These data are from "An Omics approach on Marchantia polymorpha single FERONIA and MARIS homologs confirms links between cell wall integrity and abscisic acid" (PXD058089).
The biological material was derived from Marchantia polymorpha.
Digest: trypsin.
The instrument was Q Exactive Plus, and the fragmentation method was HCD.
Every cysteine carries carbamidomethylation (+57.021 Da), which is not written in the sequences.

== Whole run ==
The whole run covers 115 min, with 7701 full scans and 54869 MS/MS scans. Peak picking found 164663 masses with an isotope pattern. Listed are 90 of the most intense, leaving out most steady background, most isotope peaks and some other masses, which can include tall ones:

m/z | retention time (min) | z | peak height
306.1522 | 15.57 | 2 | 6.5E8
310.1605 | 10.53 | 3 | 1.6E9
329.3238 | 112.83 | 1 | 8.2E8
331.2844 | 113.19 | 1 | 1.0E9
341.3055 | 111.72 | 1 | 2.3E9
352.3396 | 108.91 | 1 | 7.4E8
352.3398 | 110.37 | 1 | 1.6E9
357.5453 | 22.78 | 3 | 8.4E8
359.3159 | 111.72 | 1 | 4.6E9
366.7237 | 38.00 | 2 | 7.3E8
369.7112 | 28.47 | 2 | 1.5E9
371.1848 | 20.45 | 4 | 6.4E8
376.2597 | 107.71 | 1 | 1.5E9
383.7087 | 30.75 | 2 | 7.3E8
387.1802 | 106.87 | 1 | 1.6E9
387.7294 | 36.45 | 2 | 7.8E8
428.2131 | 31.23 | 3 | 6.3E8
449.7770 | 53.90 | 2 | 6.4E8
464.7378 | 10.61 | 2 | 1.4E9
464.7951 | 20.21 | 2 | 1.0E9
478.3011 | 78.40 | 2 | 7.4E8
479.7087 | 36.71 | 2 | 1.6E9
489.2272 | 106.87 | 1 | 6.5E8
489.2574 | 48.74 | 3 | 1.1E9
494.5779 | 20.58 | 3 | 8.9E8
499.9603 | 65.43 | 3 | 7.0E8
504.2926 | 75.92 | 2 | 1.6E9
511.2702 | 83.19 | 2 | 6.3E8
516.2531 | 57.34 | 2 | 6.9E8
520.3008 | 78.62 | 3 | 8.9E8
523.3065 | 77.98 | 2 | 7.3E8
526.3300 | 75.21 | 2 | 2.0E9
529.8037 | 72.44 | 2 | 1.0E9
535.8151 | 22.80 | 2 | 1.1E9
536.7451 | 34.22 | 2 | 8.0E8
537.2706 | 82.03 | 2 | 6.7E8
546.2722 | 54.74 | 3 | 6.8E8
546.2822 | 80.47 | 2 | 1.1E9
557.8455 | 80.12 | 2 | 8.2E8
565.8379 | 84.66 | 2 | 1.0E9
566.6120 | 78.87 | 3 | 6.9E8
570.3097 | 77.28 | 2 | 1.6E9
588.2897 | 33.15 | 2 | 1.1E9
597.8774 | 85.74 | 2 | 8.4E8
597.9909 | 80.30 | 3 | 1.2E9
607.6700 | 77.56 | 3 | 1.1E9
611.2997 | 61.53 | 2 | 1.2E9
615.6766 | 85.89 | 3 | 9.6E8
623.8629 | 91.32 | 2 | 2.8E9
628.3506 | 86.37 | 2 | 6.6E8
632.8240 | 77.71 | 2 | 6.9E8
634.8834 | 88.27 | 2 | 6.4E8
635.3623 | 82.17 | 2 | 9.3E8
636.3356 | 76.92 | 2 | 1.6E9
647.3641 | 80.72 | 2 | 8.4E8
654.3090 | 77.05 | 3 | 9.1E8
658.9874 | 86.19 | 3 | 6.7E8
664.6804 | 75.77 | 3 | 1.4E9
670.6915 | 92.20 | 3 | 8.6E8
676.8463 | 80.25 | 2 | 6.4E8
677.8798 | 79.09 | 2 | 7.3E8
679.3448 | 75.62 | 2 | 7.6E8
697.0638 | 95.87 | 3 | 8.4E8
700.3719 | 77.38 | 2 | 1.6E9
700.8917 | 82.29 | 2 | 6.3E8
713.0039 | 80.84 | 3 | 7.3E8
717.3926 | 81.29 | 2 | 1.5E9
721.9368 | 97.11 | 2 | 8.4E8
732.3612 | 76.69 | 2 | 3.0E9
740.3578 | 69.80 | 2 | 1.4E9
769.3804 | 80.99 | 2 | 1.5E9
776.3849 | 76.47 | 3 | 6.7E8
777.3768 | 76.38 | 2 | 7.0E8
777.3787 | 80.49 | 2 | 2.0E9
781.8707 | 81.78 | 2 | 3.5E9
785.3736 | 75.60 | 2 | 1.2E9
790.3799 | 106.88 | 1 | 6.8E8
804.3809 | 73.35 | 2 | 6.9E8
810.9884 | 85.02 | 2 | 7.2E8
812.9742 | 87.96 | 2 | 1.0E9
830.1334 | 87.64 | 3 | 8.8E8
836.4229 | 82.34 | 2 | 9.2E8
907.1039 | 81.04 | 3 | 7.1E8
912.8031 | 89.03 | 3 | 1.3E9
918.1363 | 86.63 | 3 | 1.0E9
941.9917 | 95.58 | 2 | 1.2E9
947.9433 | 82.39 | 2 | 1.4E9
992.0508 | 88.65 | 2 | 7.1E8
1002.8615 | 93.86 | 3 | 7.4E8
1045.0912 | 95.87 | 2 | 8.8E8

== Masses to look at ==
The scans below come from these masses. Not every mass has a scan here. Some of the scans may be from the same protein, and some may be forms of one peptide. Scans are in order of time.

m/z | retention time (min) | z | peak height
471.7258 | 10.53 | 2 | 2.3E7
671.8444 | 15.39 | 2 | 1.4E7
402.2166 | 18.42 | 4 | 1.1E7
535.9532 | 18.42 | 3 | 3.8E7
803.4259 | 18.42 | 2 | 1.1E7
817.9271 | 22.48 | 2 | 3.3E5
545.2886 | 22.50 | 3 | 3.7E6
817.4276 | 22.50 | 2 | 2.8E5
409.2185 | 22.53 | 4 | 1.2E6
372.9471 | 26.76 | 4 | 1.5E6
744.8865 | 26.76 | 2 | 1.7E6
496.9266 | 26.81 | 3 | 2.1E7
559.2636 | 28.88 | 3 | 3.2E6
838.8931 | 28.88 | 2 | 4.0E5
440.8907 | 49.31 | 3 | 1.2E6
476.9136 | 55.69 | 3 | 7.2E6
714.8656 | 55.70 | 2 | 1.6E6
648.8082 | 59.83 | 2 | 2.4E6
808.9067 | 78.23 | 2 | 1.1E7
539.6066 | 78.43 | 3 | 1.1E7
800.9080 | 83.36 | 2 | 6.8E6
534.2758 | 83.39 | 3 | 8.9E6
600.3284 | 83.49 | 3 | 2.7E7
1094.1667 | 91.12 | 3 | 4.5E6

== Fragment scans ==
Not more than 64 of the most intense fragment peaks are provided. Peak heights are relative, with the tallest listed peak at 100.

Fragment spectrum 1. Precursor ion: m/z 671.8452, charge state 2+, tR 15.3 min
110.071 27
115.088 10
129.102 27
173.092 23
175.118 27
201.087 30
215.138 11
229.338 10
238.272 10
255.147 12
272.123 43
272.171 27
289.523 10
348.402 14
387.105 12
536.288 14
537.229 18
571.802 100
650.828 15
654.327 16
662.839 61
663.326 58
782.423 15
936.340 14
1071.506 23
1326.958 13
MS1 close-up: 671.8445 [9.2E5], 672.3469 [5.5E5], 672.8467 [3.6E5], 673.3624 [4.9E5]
Putative peptide: AEAASNNSGLRPR
Chance of being right: 80%
From: Mannosylglycerate hydrolase MGH1-like glycoside hydrolase domain-containing protein (AXG93_203s1060, A0A176VKA5), if the peptide is right
Matched peaks:
173.092 a(2)
175.118 y(1)
201.087 b(2)
255.147 y(2)-NH3
272.123 b(3)
272.171 y(2)
536.288 y(10)²⁺
571.802 y(11)²⁺
662.839 p-H2O²⁺
663.326 p-NH3²⁺
782.423 y(7)-NH3
1071.506 b(11)

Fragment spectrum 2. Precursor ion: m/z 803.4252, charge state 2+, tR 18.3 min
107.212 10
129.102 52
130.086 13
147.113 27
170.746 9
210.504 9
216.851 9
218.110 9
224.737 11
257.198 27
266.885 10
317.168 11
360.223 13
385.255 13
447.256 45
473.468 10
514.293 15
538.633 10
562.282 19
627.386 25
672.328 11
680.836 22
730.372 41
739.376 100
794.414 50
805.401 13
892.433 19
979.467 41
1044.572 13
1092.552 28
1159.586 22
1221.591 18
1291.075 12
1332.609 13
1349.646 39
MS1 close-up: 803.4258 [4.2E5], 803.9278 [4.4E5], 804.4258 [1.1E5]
Putative peptide: KKQELSSGSVDSNVK
Chance of being right: 99%
From: V-type proton ATPase subunit G (AXG93_1988s1240, A0A176VVJ0)
Matched peaks:
129.102 y(1)-H2O
130.086 y(1)-NH3
147.113 y(1)
257.198 b(2)
360.223 y(3)
385.255 b(3)
447.256 y(4)
514.293 b(4)
562.282 y(5)
627.386 b(5)
672.328 b(13)-NH3²⁺
680.836 b(13)²⁺
730.372 b(14)²⁺
739.376 y(14)²⁺
794.414 p-H2O²⁺
805.401 y(8)
892.433 y(9)
979.467 y(10)
1044.572 b(10)
1092.552 y(11)
1159.586 b(11)
1221.591 y(12)
1332.609 y(13)-NH3
1349.646 y(13)

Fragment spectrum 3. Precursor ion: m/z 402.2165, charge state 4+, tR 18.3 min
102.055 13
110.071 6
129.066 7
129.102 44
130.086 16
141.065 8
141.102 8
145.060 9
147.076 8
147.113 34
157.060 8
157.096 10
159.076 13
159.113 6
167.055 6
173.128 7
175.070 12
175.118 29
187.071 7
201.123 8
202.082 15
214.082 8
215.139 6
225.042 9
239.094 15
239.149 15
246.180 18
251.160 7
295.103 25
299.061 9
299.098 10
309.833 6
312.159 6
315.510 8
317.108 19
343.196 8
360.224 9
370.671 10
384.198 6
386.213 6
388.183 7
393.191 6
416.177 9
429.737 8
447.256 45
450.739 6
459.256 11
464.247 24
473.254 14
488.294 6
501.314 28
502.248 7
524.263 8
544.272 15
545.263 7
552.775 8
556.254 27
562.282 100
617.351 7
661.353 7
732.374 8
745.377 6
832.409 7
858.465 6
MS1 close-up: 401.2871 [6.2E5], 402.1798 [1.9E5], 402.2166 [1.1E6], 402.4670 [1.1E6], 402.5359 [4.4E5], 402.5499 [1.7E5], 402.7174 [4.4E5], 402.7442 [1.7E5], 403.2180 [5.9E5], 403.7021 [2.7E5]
Same neutral mass as scan 2, at another charge and at about the same time. The peaks in common include that scan's y(1), y(3), y(4) and y(5).
Putative peptide: KKQELSSGSVDSNVK
Chance of being right: 99%
From: V-type proton ATPase subunit G (AXG93_1988s1240, A0A176VVJ0)
Matched peaks:
102.055 immonium E
129.102 b(2)²⁺
130.086 y(1)-NH3
145.060 internal-SG
147.076 internal-SS-CO
147.113 y(1)
157.060 internal-SS-H2O
173.128 internal-LS-CO
175.070 internal-SS
201.123 internal-LS
202.082 internal-SN
246.180 y(2)
299.098 internal-DSN-H2O
317.108 internal-DSN
343.196 y(3)-NH3
360.224 y(3)
416.177 internal-VDSN
429.737 b(8)²⁺
447.256 y(4)
464.247 b(9)-H2O²⁺
473.254 b(9)²⁺
544.272 y(5)-H2O
562.282 y(5)
661.353 y(6)
858.465 b(8)

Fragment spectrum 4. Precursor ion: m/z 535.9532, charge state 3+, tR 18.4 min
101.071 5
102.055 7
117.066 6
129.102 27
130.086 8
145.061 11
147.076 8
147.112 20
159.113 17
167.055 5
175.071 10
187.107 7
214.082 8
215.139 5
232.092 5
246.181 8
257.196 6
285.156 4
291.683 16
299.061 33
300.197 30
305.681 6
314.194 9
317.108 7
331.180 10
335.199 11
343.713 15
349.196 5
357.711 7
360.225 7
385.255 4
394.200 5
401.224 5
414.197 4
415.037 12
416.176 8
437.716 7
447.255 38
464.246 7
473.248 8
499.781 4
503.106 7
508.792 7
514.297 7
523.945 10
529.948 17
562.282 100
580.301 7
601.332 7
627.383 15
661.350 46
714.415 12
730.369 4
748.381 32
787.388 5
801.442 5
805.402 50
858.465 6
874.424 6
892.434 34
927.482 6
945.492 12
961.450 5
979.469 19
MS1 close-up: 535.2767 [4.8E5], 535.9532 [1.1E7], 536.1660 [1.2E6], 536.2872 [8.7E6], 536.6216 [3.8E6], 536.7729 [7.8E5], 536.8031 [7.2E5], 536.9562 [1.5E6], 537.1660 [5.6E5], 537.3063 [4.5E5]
The same neutral mass as scan 3, at another charge and at about the same time. Recurring here: scan 3's b(8), b(9)²⁺, y(1), y(2), y(3), y(4), y(5) and y(6).
Putative peptide: KKQELSSGSVDSNVK
Chance of being right: 99%
From: V-type proton ATPase subunit G (AXG93_1988s1240, A0A176VVJ0)
Matched peaks:
101.071 immonium Q
102.055 immonium E
117.066 internal-SG-CO
129.102 b(2)²⁺
130.086 y(1)-NH3
145.061 internal-SG
147.076 internal-SS-CO
147.112 y(1)
159.113 internal-SV-CO
175.071 internal-SS
187.107 internal-SV
214.082 internal-SSG-H2O
232.092 internal-SSG
246.181 y(2)
257.196 b(2)
305.681 b(5)-NH3²⁺
314.194 b(5)²⁺
317.108 internal-DSN
331.180 y(6)²⁺
349.196 b(6)-NH3²⁺
357.711 b(6)²⁺
360.225 y(3)
385.255 b(3)
394.200 y(8)-H2O²⁺
401.224 b(7)²⁺
416.176 internal-VDSN
437.716 y(9)-H2O²⁺
447.255 y(4)
464.246 b(9)-H2O²⁺
473.248 b(9)²⁺
514.297 b(4)
529.948 p-H2O³⁺
562.282 y(5)
580.301 b(11)²⁺
627.383 b(5)
661.350 y(6)
714.415 b(6)
730.369 b(14)²⁺
748.381 y(7)
787.388 y(8)-H2O
801.442 b(7)
805.402 y(8)
858.465 b(8)
874.424 y(9)-H2O
892.434 y(9)
927.482 b(9)-H2O
945.492 b(9)
961.450 y(10)-H2O
979.469 y(10)

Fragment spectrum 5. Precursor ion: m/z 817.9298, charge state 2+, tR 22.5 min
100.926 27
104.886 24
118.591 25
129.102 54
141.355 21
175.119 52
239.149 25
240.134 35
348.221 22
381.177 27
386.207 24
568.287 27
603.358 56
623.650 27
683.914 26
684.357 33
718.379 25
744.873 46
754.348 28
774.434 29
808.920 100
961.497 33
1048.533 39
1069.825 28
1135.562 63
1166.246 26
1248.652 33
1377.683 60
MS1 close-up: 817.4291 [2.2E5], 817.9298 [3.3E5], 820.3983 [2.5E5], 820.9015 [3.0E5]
Putative peptide: KQELSSGSVDSNVKR at M+1
Chance of being right: 99%
From: V-type proton ATPase subunit G (AXG93_1988s1240, A0A176VVJ0)
Matched peaks:
175.119 y(1)
239.149 b(2)-H2O
240.134 b(2)-NH3
386.207 b(3)
568.287 y(11)²⁺
603.358 y(5)
718.379 y(6)
744.873 y(14)-NH3²⁺
808.920 p-NH3²⁺
961.497 y(9)
1048.533 y(10)
1135.562 y(11)
1248.652 y(12)
1377.683 y(13)

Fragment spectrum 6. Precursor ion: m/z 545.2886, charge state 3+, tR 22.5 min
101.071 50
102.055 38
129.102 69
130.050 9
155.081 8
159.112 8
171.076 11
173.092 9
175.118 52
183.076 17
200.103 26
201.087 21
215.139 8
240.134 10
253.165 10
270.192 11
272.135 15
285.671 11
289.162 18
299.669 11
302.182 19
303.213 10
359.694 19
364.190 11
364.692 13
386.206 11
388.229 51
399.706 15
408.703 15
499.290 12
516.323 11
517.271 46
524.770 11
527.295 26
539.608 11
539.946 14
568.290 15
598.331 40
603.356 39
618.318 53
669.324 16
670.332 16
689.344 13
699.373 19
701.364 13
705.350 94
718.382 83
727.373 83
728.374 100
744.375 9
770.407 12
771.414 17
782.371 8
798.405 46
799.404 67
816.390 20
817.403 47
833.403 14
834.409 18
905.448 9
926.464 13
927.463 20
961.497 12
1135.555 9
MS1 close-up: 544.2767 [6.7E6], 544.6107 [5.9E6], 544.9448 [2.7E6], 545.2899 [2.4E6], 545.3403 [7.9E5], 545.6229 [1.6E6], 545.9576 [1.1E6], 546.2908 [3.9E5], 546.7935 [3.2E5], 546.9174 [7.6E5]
Putative peptide: KQELSSGSVDSNVKR
Chance of being right: 99%
From: V-type proton ATPase subunit G (AXG93_1988s1240, A0A176VVJ0)
Matched peaks:
101.071 immonium Q
102.055 immonium E
175.118 y(1)
240.134 b(2)-NH3
302.182 y(5)²⁺
303.213 y(2)
359.694 y(6)²⁺
386.206 b(3)
499.290 b(4)
516.323 y(4)
524.770 y(10)²⁺
539.608 p-NH3³⁺
539.946 p-NH3³⁺+i
568.290 y(11)²⁺
603.356 y(5)
689.344 y(13)²⁺
701.364 y(6)-NH3
718.382 y(6)
744.375 y(14)-H2O²⁺
799.404 b(8)-H2O
817.403 b(8)
961.497 y(9)
1135.555 y(11)
Further peaks fit a co-eluting peptide: LRQEAEAQSTEVNR (3+, m/z 544.28): b(2) 270.192, y(2) 289.162, y(3) 388.229, y(4) 517.271, b(4) 527.295, b(5) 598.331, y(5) 618.318, y(6) 705.350, b(6) 727.373, b(7) 798.405, y(7) 833.403, b(8) 926.464

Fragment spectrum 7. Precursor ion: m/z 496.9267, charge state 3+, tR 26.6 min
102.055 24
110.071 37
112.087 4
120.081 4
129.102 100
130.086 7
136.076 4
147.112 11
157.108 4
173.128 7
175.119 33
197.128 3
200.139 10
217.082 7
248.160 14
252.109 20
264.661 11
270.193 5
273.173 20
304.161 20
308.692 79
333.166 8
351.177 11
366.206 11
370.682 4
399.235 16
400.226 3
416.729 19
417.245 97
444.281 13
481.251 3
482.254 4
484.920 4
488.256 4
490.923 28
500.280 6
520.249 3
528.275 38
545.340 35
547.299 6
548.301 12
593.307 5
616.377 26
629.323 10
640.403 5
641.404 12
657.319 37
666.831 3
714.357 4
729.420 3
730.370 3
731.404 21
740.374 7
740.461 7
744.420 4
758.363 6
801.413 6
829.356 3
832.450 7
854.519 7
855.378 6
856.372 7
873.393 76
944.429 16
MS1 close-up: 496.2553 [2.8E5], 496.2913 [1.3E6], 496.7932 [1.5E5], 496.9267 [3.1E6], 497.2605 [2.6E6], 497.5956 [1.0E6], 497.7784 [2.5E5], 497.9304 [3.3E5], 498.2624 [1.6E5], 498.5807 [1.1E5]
Putative peptide: RLEEETDAKIER
Chance of being right: 99%
From: V-type proton ATPase subunit G (AXG93_1988s1240, A0A176VVJ0)
Matched peaks:
102.055 immonium E
112.087 immonium R-NH3
157.108 y(1)-H2O
175.119 y(1)
200.139 internal-AK
217.082 internal-TD
264.661 y(4)-NH3²⁺
270.193 b(2)
273.173 y(4)²⁺
304.161 y(2)
308.692 y(5)²⁺
366.206 y(6)²⁺
370.682 b(6)-H2O²⁺
399.235 b(3)
416.729 y(7)²⁺
417.245 y(3)
481.251 y(8)²⁺
490.923 p-H2O³⁺
500.280 a(4)
528.275 b(4)
545.340 y(4)
593.307 b(10)²⁺
616.377 y(5)
629.323 a(5)
657.319 b(5)
666.831 y(11)²⁺
730.370 a(6)
731.404 y(6)
758.363 b(6)
832.450 y(7)
855.378 b(7)-H2O
856.372 b(7)-NH3
873.393 b(7)
944.429 b(8)
Further peaks fit a co-eluting peptide: HNVPVPVTK (2+, m/z 495.79): y(1) 147.112, y(2) 248.160, b(2) 252.109, b(3) 351.177, y(4) 444.281, b(5) 547.299, y(6) 640.403

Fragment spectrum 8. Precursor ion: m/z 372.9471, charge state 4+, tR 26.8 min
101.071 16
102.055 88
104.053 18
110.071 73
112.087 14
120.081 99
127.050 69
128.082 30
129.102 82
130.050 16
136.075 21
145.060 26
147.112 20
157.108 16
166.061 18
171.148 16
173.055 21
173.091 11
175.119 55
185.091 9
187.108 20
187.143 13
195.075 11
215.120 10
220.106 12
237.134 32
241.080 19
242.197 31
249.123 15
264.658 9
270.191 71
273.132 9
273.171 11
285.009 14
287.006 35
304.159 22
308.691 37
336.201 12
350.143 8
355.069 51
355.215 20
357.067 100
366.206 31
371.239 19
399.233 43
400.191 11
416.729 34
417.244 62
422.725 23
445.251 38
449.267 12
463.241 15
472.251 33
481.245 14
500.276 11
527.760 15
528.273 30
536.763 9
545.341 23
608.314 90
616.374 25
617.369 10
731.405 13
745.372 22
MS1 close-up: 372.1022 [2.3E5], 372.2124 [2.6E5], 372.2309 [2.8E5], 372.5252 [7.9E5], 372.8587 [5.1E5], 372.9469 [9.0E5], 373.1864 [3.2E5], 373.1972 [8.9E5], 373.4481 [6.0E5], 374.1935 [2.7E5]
Same neutral mass as scan 7, at another charge and at about the same time. Recurring here: that scan's y(4), y(4)²⁺, y(5), y(5)²⁺, y(6), y(6)²⁺, y(7)²⁺ and y(8)²⁺.
Putative peptide: RLEEETDAKIER
Chance of being right: 99%
From: V-type proton ATPase subunit G (AXG93_1988s1240, A0A176VVJ0)
Matched peaks:
102.055 immonium E
112.087 immonium R-NH3
157.108 y(1)-H2O
175.119 y(1)
242.197 a(2)
264.658 y(4)-NH3²⁺
270.191 b(2)
273.171 y(4)²⁺
304.159 y(2)
308.691 y(5)²⁺
366.206 y(6)²⁺
371.239 a(3)
399.233 b(3)
416.729 y(7)²⁺
417.244 y(3)
472.251 y(8)-H2O²⁺
481.245 y(8)²⁺
527.760 b(9)-H2O²⁺
528.273 b(4)
536.763 b(9)²⁺
545.341 y(4)
616.374 y(5)
731.405 y(6)

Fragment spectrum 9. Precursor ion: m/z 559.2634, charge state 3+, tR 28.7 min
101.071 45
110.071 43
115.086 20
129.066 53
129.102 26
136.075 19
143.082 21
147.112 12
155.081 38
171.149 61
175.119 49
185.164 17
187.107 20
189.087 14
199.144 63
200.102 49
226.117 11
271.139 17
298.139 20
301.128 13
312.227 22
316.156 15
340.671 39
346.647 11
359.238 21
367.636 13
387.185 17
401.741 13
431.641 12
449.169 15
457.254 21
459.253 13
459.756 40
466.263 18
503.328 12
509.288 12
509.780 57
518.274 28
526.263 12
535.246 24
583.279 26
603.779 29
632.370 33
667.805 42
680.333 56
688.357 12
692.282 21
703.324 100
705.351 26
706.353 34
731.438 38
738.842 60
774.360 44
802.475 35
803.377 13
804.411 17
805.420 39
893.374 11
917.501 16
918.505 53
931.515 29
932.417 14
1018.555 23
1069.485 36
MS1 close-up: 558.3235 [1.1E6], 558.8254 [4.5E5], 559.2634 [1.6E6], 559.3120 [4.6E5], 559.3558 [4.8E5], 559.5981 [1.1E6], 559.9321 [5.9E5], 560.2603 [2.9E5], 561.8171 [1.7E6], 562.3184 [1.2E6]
Putative peptide: GAAAAGAHHEDDVDALR
Chance of being right: 99%
From: C3H1-type domain-containing protein (Mp_7g14310, A0AAF6BZH8)
Matched peaks:
101.071 a(2)
110.071 immonium H
129.066 b(2)
175.119 y(1)
200.102 b(3)
271.139 b(4)
359.238 y(3)
535.246 y(9)²⁺
603.779 y(10)²⁺
667.805 y(12)²⁺
688.357 y(6)
703.324 y(13)²⁺
738.842 y(14)²⁺
774.360 y(15)²⁺
803.377 y(7)
932.417 y(8)
1069.485 y(9)

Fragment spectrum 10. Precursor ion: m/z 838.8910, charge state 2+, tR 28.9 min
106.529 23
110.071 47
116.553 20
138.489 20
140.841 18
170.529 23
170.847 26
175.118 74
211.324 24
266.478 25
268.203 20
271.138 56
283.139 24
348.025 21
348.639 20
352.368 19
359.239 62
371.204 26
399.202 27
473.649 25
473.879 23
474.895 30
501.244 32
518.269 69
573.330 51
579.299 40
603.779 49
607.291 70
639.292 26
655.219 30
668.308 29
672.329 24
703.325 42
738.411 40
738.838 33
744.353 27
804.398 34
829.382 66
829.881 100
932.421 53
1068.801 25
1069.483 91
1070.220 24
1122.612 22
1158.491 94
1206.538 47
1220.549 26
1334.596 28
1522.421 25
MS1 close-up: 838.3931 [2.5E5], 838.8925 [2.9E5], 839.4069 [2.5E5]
Putative peptide: GAAAAGAHHEDDVDALR at M+1
Chance of being right: 99%
From: C3H1-type domain-containing protein (Mp_7g14310, A0AAF6BZH8)
Matched peaks:
110.071 immonium H
175.118 y(1)
271.138 b(4)
359.239 y(3)
371.204 a(6)
399.202 b(6)
573.330 y(5)
579.299 a(8)
603.779 y(10)²⁺
607.291 b(8)
639.292 y(11)²⁺
703.325 y(13)²⁺
738.838 y(14)²⁺
744.353 b(9)
829.382 p-H2O²⁺
829.881 p-NH3²⁺
932.421 y(8)
1069.483 y(9)
1206.538 y(10)
1334.596 y(12)

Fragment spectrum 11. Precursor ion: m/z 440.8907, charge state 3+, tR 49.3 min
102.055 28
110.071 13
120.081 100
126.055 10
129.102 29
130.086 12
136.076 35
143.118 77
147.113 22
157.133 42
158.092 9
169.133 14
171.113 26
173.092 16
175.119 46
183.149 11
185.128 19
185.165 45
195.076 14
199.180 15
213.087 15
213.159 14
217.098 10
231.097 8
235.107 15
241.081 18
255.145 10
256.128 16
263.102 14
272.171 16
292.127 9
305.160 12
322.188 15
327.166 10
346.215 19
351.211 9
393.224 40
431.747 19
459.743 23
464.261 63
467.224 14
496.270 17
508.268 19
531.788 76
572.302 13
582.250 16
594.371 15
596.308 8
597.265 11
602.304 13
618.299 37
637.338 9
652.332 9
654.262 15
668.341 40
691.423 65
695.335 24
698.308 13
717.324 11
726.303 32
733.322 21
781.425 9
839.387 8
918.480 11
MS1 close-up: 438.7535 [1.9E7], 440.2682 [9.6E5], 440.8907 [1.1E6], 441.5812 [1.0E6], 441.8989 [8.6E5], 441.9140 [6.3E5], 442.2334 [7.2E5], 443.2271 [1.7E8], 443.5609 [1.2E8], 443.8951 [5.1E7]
Putative peptide: EEAEREIAAFR
Chance of being right: 99%
From: V-type proton ATPase subunit G (AXG93_1988s1240, A0A176VVJ0)
Matched peaks:
102.055 a(1)
120.081 immonium F
158.092 y(1)-NH3
175.119 y(1)
231.097 a(2)
241.081 b(2)-H2O
305.160 y(2)-NH3
322.188 y(2)
393.224 y(3)
431.747 y(7)²⁺
464.261 y(4)
496.270 y(8)²⁺
531.788 y(9)²⁺
596.308 y(10)²⁺
597.265 b(5)-H2O
726.303 b(6)-H2O
839.387 b(7)-H2O

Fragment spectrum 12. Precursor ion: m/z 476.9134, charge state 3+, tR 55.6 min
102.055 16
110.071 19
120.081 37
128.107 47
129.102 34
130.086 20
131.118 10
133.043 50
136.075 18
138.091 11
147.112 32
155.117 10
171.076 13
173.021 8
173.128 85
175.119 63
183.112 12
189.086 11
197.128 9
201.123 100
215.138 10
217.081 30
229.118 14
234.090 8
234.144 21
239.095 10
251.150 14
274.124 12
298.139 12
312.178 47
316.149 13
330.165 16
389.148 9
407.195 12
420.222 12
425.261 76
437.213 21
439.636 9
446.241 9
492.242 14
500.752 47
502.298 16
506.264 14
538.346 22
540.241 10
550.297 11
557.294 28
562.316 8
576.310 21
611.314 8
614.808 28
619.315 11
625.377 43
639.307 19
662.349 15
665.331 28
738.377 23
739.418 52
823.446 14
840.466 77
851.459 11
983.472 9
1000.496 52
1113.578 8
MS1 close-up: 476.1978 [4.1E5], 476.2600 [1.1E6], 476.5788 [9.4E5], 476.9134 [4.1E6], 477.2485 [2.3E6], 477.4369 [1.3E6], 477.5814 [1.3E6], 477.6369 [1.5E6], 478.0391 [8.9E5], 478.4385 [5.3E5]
Putative peptide: VTDLCTNSILHR
Chance of being right: 99%
From: Mannosylglycerate hydrolase MGH1-like glycoside hydrolase domain-containing protein (AXG93_203s1060, A0A176VKA5)
Matched peaks:
110.071 immonium H
133.043 immonium C(cam)
173.128 a(2)
175.119 y(1)
183.112 b(2)-H2O
189.086 internal-TD-CO
201.123 b(2)
217.081 internal-TD
229.118 internal-DL
251.150 internal-LH
274.124 internal-LC
298.139 b(3)-H2O
312.178 y(2)
316.149 b(3)
330.165 internal-TDL
389.148 internal-DLC
425.261 y(3)
492.242 y(8)-NH3²⁺
500.752 y(8)²⁺
538.346 y(4)
557.294 y(9)²⁺
614.808 y(10)²⁺
625.377 y(5)
665.331 y(11)²⁺
739.418 y(6)
823.446 y(7)-NH3
840.466 y(7)
983.472 y(8)-NH3
1000.496 y(8)
1113.578 y(9)
Further peaks fit a co-eluting peptide: SSIHDVVLVGGSTR (3+, m/z 476.26): y(4) 420.222, b(5) 540.241, y(6) 576.310, b(6) 639.307, b(7) 738.377, b(8) 851.459

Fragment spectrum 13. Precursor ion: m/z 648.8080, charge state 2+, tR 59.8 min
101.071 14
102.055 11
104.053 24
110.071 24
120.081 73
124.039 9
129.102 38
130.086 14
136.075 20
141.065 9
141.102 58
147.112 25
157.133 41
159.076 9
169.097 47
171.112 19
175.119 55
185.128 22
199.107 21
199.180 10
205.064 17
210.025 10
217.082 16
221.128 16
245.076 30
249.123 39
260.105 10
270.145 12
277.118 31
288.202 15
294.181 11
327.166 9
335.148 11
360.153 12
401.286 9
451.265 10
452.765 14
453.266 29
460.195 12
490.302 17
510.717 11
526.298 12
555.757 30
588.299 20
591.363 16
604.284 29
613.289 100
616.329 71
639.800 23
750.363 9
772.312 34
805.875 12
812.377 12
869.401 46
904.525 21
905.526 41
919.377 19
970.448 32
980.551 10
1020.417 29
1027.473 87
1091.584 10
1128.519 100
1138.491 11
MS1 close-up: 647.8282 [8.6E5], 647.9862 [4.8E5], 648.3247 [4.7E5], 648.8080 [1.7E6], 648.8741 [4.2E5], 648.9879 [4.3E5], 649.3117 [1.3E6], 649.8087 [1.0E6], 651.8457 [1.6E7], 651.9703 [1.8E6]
Putative peptide: no confident match

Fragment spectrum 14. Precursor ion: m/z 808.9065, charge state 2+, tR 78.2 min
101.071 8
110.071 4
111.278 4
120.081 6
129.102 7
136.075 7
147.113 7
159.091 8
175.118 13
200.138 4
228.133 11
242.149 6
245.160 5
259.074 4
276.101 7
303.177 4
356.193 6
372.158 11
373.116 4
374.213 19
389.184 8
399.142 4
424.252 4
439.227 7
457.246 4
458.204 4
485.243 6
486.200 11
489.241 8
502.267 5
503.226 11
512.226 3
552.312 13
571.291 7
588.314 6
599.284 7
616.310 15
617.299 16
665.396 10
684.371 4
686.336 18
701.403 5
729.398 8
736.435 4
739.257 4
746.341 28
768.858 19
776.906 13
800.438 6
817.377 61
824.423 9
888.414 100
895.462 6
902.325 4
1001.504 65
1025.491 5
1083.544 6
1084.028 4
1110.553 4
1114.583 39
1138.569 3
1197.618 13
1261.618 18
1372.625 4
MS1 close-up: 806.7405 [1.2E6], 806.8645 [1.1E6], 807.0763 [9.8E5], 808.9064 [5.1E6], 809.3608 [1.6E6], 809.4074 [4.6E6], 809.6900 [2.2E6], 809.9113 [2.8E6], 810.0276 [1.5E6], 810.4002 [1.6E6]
Putative peptide: GGIQM[+15.9949]LLAAEQDAQR
Chance of being right: 99%
From: V-type proton ATPase subunit G (AXG93_1988s1240, A0A176VVJ0)
Matched peaks:
101.071 immonium Q
175.118 y(1)
200.138 a(3)
228.133 b(3)
242.149 internal-IQ
276.101 internal-QM[+15.9949]
303.177 y(2)
356.193 b(4)
374.213 y(3)
389.184 internal-IQM[+15.9949]
439.227 b(5)-CH4SO
486.200 b(5)-NH3
489.241 y(4)
502.267 internal-IQM[+15.9949]L
503.226 b(5)
552.312 b(6)-CH4SO
588.314 a(6)
599.284 b(6)-NH3
616.310 b(6)
617.299 y(5)
665.396 b(7)-CH4SO
686.336 y(12)-H2O²⁺
701.403 a(7)
729.398 b(7)
736.435 b(8)-CH4SO
746.341 y(6)
776.906 p-CH4SO²⁺
800.438 b(8)
817.377 y(7)
888.414 y(8)
1001.504 y(9)
1110.553 b(11)-H2O
1114.583 y(10)
1197.618 y(11)-CH4SO
1261.618 y(11)

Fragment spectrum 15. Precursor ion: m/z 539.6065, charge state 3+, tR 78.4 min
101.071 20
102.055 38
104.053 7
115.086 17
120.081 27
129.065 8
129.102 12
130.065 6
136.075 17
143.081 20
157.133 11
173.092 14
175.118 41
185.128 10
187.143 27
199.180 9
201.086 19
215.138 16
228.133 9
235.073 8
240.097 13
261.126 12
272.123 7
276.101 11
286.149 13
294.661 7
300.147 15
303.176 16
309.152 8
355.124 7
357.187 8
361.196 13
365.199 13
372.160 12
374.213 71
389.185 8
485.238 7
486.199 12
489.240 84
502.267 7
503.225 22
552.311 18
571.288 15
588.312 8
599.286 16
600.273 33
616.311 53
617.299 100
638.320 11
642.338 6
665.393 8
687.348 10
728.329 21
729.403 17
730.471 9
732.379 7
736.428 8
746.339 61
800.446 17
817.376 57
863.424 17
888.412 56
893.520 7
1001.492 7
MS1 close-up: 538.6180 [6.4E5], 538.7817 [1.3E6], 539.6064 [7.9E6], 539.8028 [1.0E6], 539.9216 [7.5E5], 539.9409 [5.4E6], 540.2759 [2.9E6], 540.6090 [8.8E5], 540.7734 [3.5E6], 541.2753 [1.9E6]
Same neutral mass as scan 14, at another charge and at about the same time. Shared peaks include that scan's y(2), y(3), y(4), y(5), y(6), y(7), y(8) and y(9).
Putative peptide: GGIQM[+15.9949]LLAAEQDAQR
Chance of being right: 99%
From: V-type proton ATPase subunit G (AXG93_1988s1240, A0A176VVJ0)
Matched peaks:
101.071 immonium Q
102.055 immonium E
104.053 immonium M
115.086 internal-AA-CO
143.081 internal-AA
157.133 internal-LA-CO
173.092 internal-AE-CO
175.118 y(1)
185.128 internal-LA
201.086 internal-AE
228.133 b(3)
261.126 internal-M[+15.9949]L
272.123 internal-AAE
276.101 internal-QM[+15.9949]
286.149 y(2)-NH3
300.147 y(5)-H2O²⁺
303.176 y(2)
309.152 y(5)²⁺
357.187 y(3)-NH3
374.213 y(3)
389.185 internal-IQM[+15.9949]
486.199 b(5)-NH3
489.240 y(4)
502.267 internal-IQM[+15.9949]L
503.225 b(5)
552.311 b(6)-CH4SO
588.312 a(6)
599.286 b(6)-NH3
600.273 y(5)-NH3
616.311 b(6)
617.299 y(5)
665.393 b(7)-CH4SO
728.329 y(6)-H2O
736.428 b(8)-CH4SO
746.339 y(6)
817.376 y(7)
888.412 y(8)
1001.492 y(9)

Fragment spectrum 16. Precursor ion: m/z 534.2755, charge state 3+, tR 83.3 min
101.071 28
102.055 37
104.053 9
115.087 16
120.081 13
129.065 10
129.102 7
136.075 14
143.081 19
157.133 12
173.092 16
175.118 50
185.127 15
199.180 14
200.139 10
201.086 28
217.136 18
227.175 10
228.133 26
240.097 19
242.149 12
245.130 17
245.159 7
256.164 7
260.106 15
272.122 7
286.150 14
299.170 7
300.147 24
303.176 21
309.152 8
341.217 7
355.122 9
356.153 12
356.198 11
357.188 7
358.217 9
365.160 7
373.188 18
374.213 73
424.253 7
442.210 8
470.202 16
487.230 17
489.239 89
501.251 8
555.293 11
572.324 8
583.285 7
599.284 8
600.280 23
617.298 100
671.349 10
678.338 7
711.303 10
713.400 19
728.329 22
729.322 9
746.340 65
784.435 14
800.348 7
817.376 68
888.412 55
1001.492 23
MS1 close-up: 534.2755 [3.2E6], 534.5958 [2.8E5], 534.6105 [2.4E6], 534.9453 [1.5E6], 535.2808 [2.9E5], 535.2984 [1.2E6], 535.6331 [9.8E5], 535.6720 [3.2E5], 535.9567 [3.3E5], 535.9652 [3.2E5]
Relative to scan 15, this peptide measures about 15.99 Da lighter. Recurring here: scan 15's y(3), y(4), y(5), y(5)²⁺, y(6), y(7), y(8) and y(9). Moved by the same mass: that scan's b(5) to 487.230.
Putative peptide: GGIQMLLAAEQDAQR
Chance of being right: 99%
From: V-type proton ATPase subunit G (AXG93_1988s1240, A0A176VVJ0)
Matched peaks:
101.071 immonium Q
102.055 immonium E
104.053 immonium M
115.087 internal-AA-CO
143.081 internal-AA
157.133 internal-LA-CO
173.092 internal-AE-CO
175.118 y(1)
185.127 internal-LA
199.180 internal-LL-CO
200.139 a(3)
201.086 internal-AE
217.136 internal-ML-CO
227.175 internal-LL
228.133 b(3)
242.149 internal-IQ
245.130 internal-ML
256.164 internal-LAA
260.106 internal-QM
272.122 internal-AAE
286.150 y(2)-NH3
299.170 internal-GIQ
300.147 y(5)-H2O²⁺
303.176 y(2)
309.152 y(5)²⁺
357.188 y(3)-NH3
358.217 internal-MLL
365.160 y(6)-NH3²⁺
373.188 internal-IQM
374.213 y(3)
470.202 b(5)-NH3
487.230 b(5)
489.239 y(4)
501.251 y(9)²⁺
583.285 b(6)-NH3
599.284 y(5)-H2O
617.298 y(5)
678.338 y(12)-H2O²⁺
713.400 b(7)
728.329 y(6)-H2O
746.340 y(6)
784.435 b(8)
800.348 y(7)-NH3
817.376 y(7)
888.412 y(8)
1001.492 y(9)

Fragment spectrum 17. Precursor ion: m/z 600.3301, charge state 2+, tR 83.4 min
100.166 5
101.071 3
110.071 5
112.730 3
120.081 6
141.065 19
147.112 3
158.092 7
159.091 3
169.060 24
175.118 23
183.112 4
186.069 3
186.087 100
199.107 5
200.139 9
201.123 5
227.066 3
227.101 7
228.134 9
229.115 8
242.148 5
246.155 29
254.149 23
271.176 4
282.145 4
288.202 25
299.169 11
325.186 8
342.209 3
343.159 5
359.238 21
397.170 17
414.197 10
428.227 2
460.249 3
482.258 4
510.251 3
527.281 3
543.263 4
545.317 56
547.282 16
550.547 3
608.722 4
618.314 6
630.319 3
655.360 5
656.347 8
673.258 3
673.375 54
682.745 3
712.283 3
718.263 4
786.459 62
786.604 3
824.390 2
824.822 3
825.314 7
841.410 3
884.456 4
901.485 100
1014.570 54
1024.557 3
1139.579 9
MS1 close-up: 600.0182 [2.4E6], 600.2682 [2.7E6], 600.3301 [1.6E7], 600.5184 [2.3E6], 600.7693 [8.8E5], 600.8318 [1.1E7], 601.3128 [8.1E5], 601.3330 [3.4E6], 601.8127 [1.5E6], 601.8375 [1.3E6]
Putative peptide: ANLDLQWLAR
Chance of being right: 99%
From: Mannosylglycerate hydrolase MGH1-like glycoside hydrolase domain-containing protein (AXG93_203s1060, A0A176VKA5)
Matched peaks:
101.071 immonium Q
158.092 a(2)
159.091 immonium W
169.060 b(2)-NH3
175.118 y(1)
186.087 b(2)
200.139 internal-NL-CO
201.123 internal-LD-CO
228.134 internal-NL
229.115 internal-LD
242.148 internal-LQ
246.155 y(2)
271.176 a(3)
282.145 b(3)-NH3
299.169 b(3)
342.209 y(3)-NH3
343.159 internal-NLD
359.238 y(3)
397.170 b(4)-NH3
414.197 b(4)
428.227 internal-LQW
510.251 b(5)-NH3
527.281 b(5)
545.317 y(4)
656.347 y(5)-NH3
673.375 y(5)
786.459 y(6)
824.390 b(7)-NH3
841.410 b(7)
884.456 y(7)-NH3
901.485 y(7)
1014.570 y(8)

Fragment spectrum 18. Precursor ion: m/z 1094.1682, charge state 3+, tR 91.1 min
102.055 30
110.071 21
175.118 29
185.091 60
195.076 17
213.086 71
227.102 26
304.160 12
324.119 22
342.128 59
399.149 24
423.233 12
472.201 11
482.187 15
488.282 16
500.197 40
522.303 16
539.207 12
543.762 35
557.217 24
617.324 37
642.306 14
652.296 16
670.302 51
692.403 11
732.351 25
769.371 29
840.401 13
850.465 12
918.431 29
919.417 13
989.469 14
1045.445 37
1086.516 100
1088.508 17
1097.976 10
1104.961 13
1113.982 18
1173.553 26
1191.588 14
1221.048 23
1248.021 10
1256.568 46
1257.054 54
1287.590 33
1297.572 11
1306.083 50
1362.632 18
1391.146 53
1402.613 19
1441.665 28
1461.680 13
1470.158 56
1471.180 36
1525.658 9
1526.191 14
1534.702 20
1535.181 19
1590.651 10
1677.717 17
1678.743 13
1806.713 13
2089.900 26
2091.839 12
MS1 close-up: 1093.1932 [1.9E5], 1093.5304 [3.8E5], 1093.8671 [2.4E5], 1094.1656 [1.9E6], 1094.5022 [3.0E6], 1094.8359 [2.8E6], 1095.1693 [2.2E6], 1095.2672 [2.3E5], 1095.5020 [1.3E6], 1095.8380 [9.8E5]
Putative peptide: DPEGTGLVATLHPWESGMDNSPAWDEALER
Chance of being right: 99%
From: Mannosylglycerate hydrolase MGH1-like glycoside hydrolase domain-containing protein (AXG93_203s1060, A0A176VKA5)
Matched peaks:
102.055 immonium E
110.071 immonium H
175.118 y(1)
185.091 a(2)
195.076 b(2)-H2O
213.086 b(2)
227.102 internal-PE
304.160 y(2)
324.119 b(3)-H2O
342.128 b(3)
399.149 b(4)
423.233 internal-ATLH
472.201 a(5)
482.187 b(5)-H2O
488.282 y(4)
500.197 b(5)
539.207 b(6)-H2O
543.762 y(9)²⁺
557.217 b(6)
617.324 y(5)
642.306 a(7)
652.296 b(7)-H2O
670.302 b(7)
732.351 y(6)
769.371 b(8)
840.401 b(9)
918.431 y(7)
989.469 y(8)
1045.445 y(18)²⁺
1086.516 y(9)
1097.976 b(21)²⁺
1104.961 y(19)-H2O²⁺
1113.982 y(19)²⁺
1173.553 y(10)
1191.588 b(12)
1221.048 y(21)²⁺
1256.568 y(22)²⁺
1287.590 y(11)
1297.572 y(23)-NH3²⁺
1306.083 y(23)²⁺
1362.632 y(24)²⁺
1391.146 y(25)²⁺
1402.613 y(12)
1441.665 y(26)²⁺
1461.680 y(27)-NH3²⁺
1526.191 y(28)-NH3²⁺
1534.702 y(28)²⁺
1677.717 y(15)
2089.900 y(18)

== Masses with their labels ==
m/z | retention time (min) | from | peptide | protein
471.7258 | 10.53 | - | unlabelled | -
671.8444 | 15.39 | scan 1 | AEAASNNSGLRPR (uncertain) | Mannosylglycerate hydrolase MGH1-like glycoside hydrolase domain-containing protein (A0A176VKA5), if the peptide is right
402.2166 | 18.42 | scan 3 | KKQELSSGSVDSNVK | V-type proton ATPase subunit G (A0A176VVJ0)
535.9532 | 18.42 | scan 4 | KKQELSSGSVDSNVK | V-type proton ATPase subunit G (A0A176VVJ0)
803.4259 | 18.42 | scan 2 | KKQELSSGSVDSNVK | V-type proton ATPase subunit G (A0A176VVJ0)
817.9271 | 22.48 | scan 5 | KQELSSGSVDSNVKR at M+1 | V-type proton ATPase subunit G (A0A176VVJ0)
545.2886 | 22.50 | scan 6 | KQELSSGSVDSNVKR | V-type proton ATPase subunit G (A0A176VVJ0)
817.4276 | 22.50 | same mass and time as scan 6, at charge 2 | KQELSSGSVDSNVKR | V-type proton ATPase subunit G (A0A176VVJ0)
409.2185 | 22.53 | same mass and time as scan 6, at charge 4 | KQELSSGSVDSNVKR | V-type proton ATPase subunit G (A0A176VVJ0)
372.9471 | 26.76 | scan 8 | RLEEETDAKIER | V-type proton ATPase subunit G (A0A176VVJ0)
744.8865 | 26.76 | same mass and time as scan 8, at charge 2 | RLEEETDAKIER | V-type proton ATPase subunit G (A0A176VVJ0)
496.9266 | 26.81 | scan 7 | RLEEETDAKIER | V-type proton ATPase subunit G (A0A176VVJ0)
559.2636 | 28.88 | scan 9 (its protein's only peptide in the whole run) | GAAAAGAHHEDDVDALR | C3H1-type domain-containing protein (A0AAF6BZH8) (rests on one peptide)
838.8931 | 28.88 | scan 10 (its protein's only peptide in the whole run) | GAAAAGAHHEDDVDALR at M+1 | C3H1-type domain-containing protein (A0AAF6BZH8) (rests on one peptide)
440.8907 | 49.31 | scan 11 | EEAEREIAAFR | V-type proton ATPase subunit G (A0A176VVJ0)
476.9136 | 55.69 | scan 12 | VTDLCTNSILHR | Mannosylglycerate hydrolase MGH1-like glycoside hydrolase domain-containing protein (A0A176VKA5)
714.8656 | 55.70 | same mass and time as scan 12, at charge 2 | VTDLCTNSILHR | Mannosylglycerate hydrolase MGH1-like glycoside hydrolase domain-containing protein (A0A176VKA5)
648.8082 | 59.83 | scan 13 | unlabelled | -
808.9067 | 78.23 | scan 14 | GGIQM[+15.9949]LLAAEQDAQR | V-type proton ATPase subunit G (A0A176VVJ0)
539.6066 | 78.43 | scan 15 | GGIQM[+15.9949]LLAAEQDAQR | V-type proton ATPase subunit G (A0A176VVJ0)
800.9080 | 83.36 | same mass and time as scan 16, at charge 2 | GGIQMLLAAEQDAQR | V-type proton ATPase subunit G (A0A176VVJ0)
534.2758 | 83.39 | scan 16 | GGIQMLLAAEQDAQR | V-type proton ATPase subunit G (A0A176VVJ0)
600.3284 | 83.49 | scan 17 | ANLDLQWLAR | Mannosylglycerate hydrolase MGH1-like glycoside hydrolase domain-containing protein (A0A176VKA5)
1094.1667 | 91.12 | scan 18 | DPEGTGLVATLHPWESGMDNSPAWDEALER | Mannosylglycerate hydrolase MGH1-like glycoside hydrolase domain-containing protein (A0A176VKA5)

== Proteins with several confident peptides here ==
- Scans 2, 3, 4, 5, 6, 7, 8, 11, 14, 15 and 16: 5 peptides of V-type proton ATPase subunit G (AXG93_1988s1240, A0A176VVJ0). These scans cover residues 5-19, 37-47 and 56-82 of its 107 residues.
- Scans 12, 17 and 18: 3 peptides of Mannosylglycerate hydrolase MGH1-like glycoside hydrolase domain-containing protein (AXG93_203s1060, A0A176VKA5). These scans cover residues 434-463 and 519-540 of its 711 residues. Scan 1 may belong here too.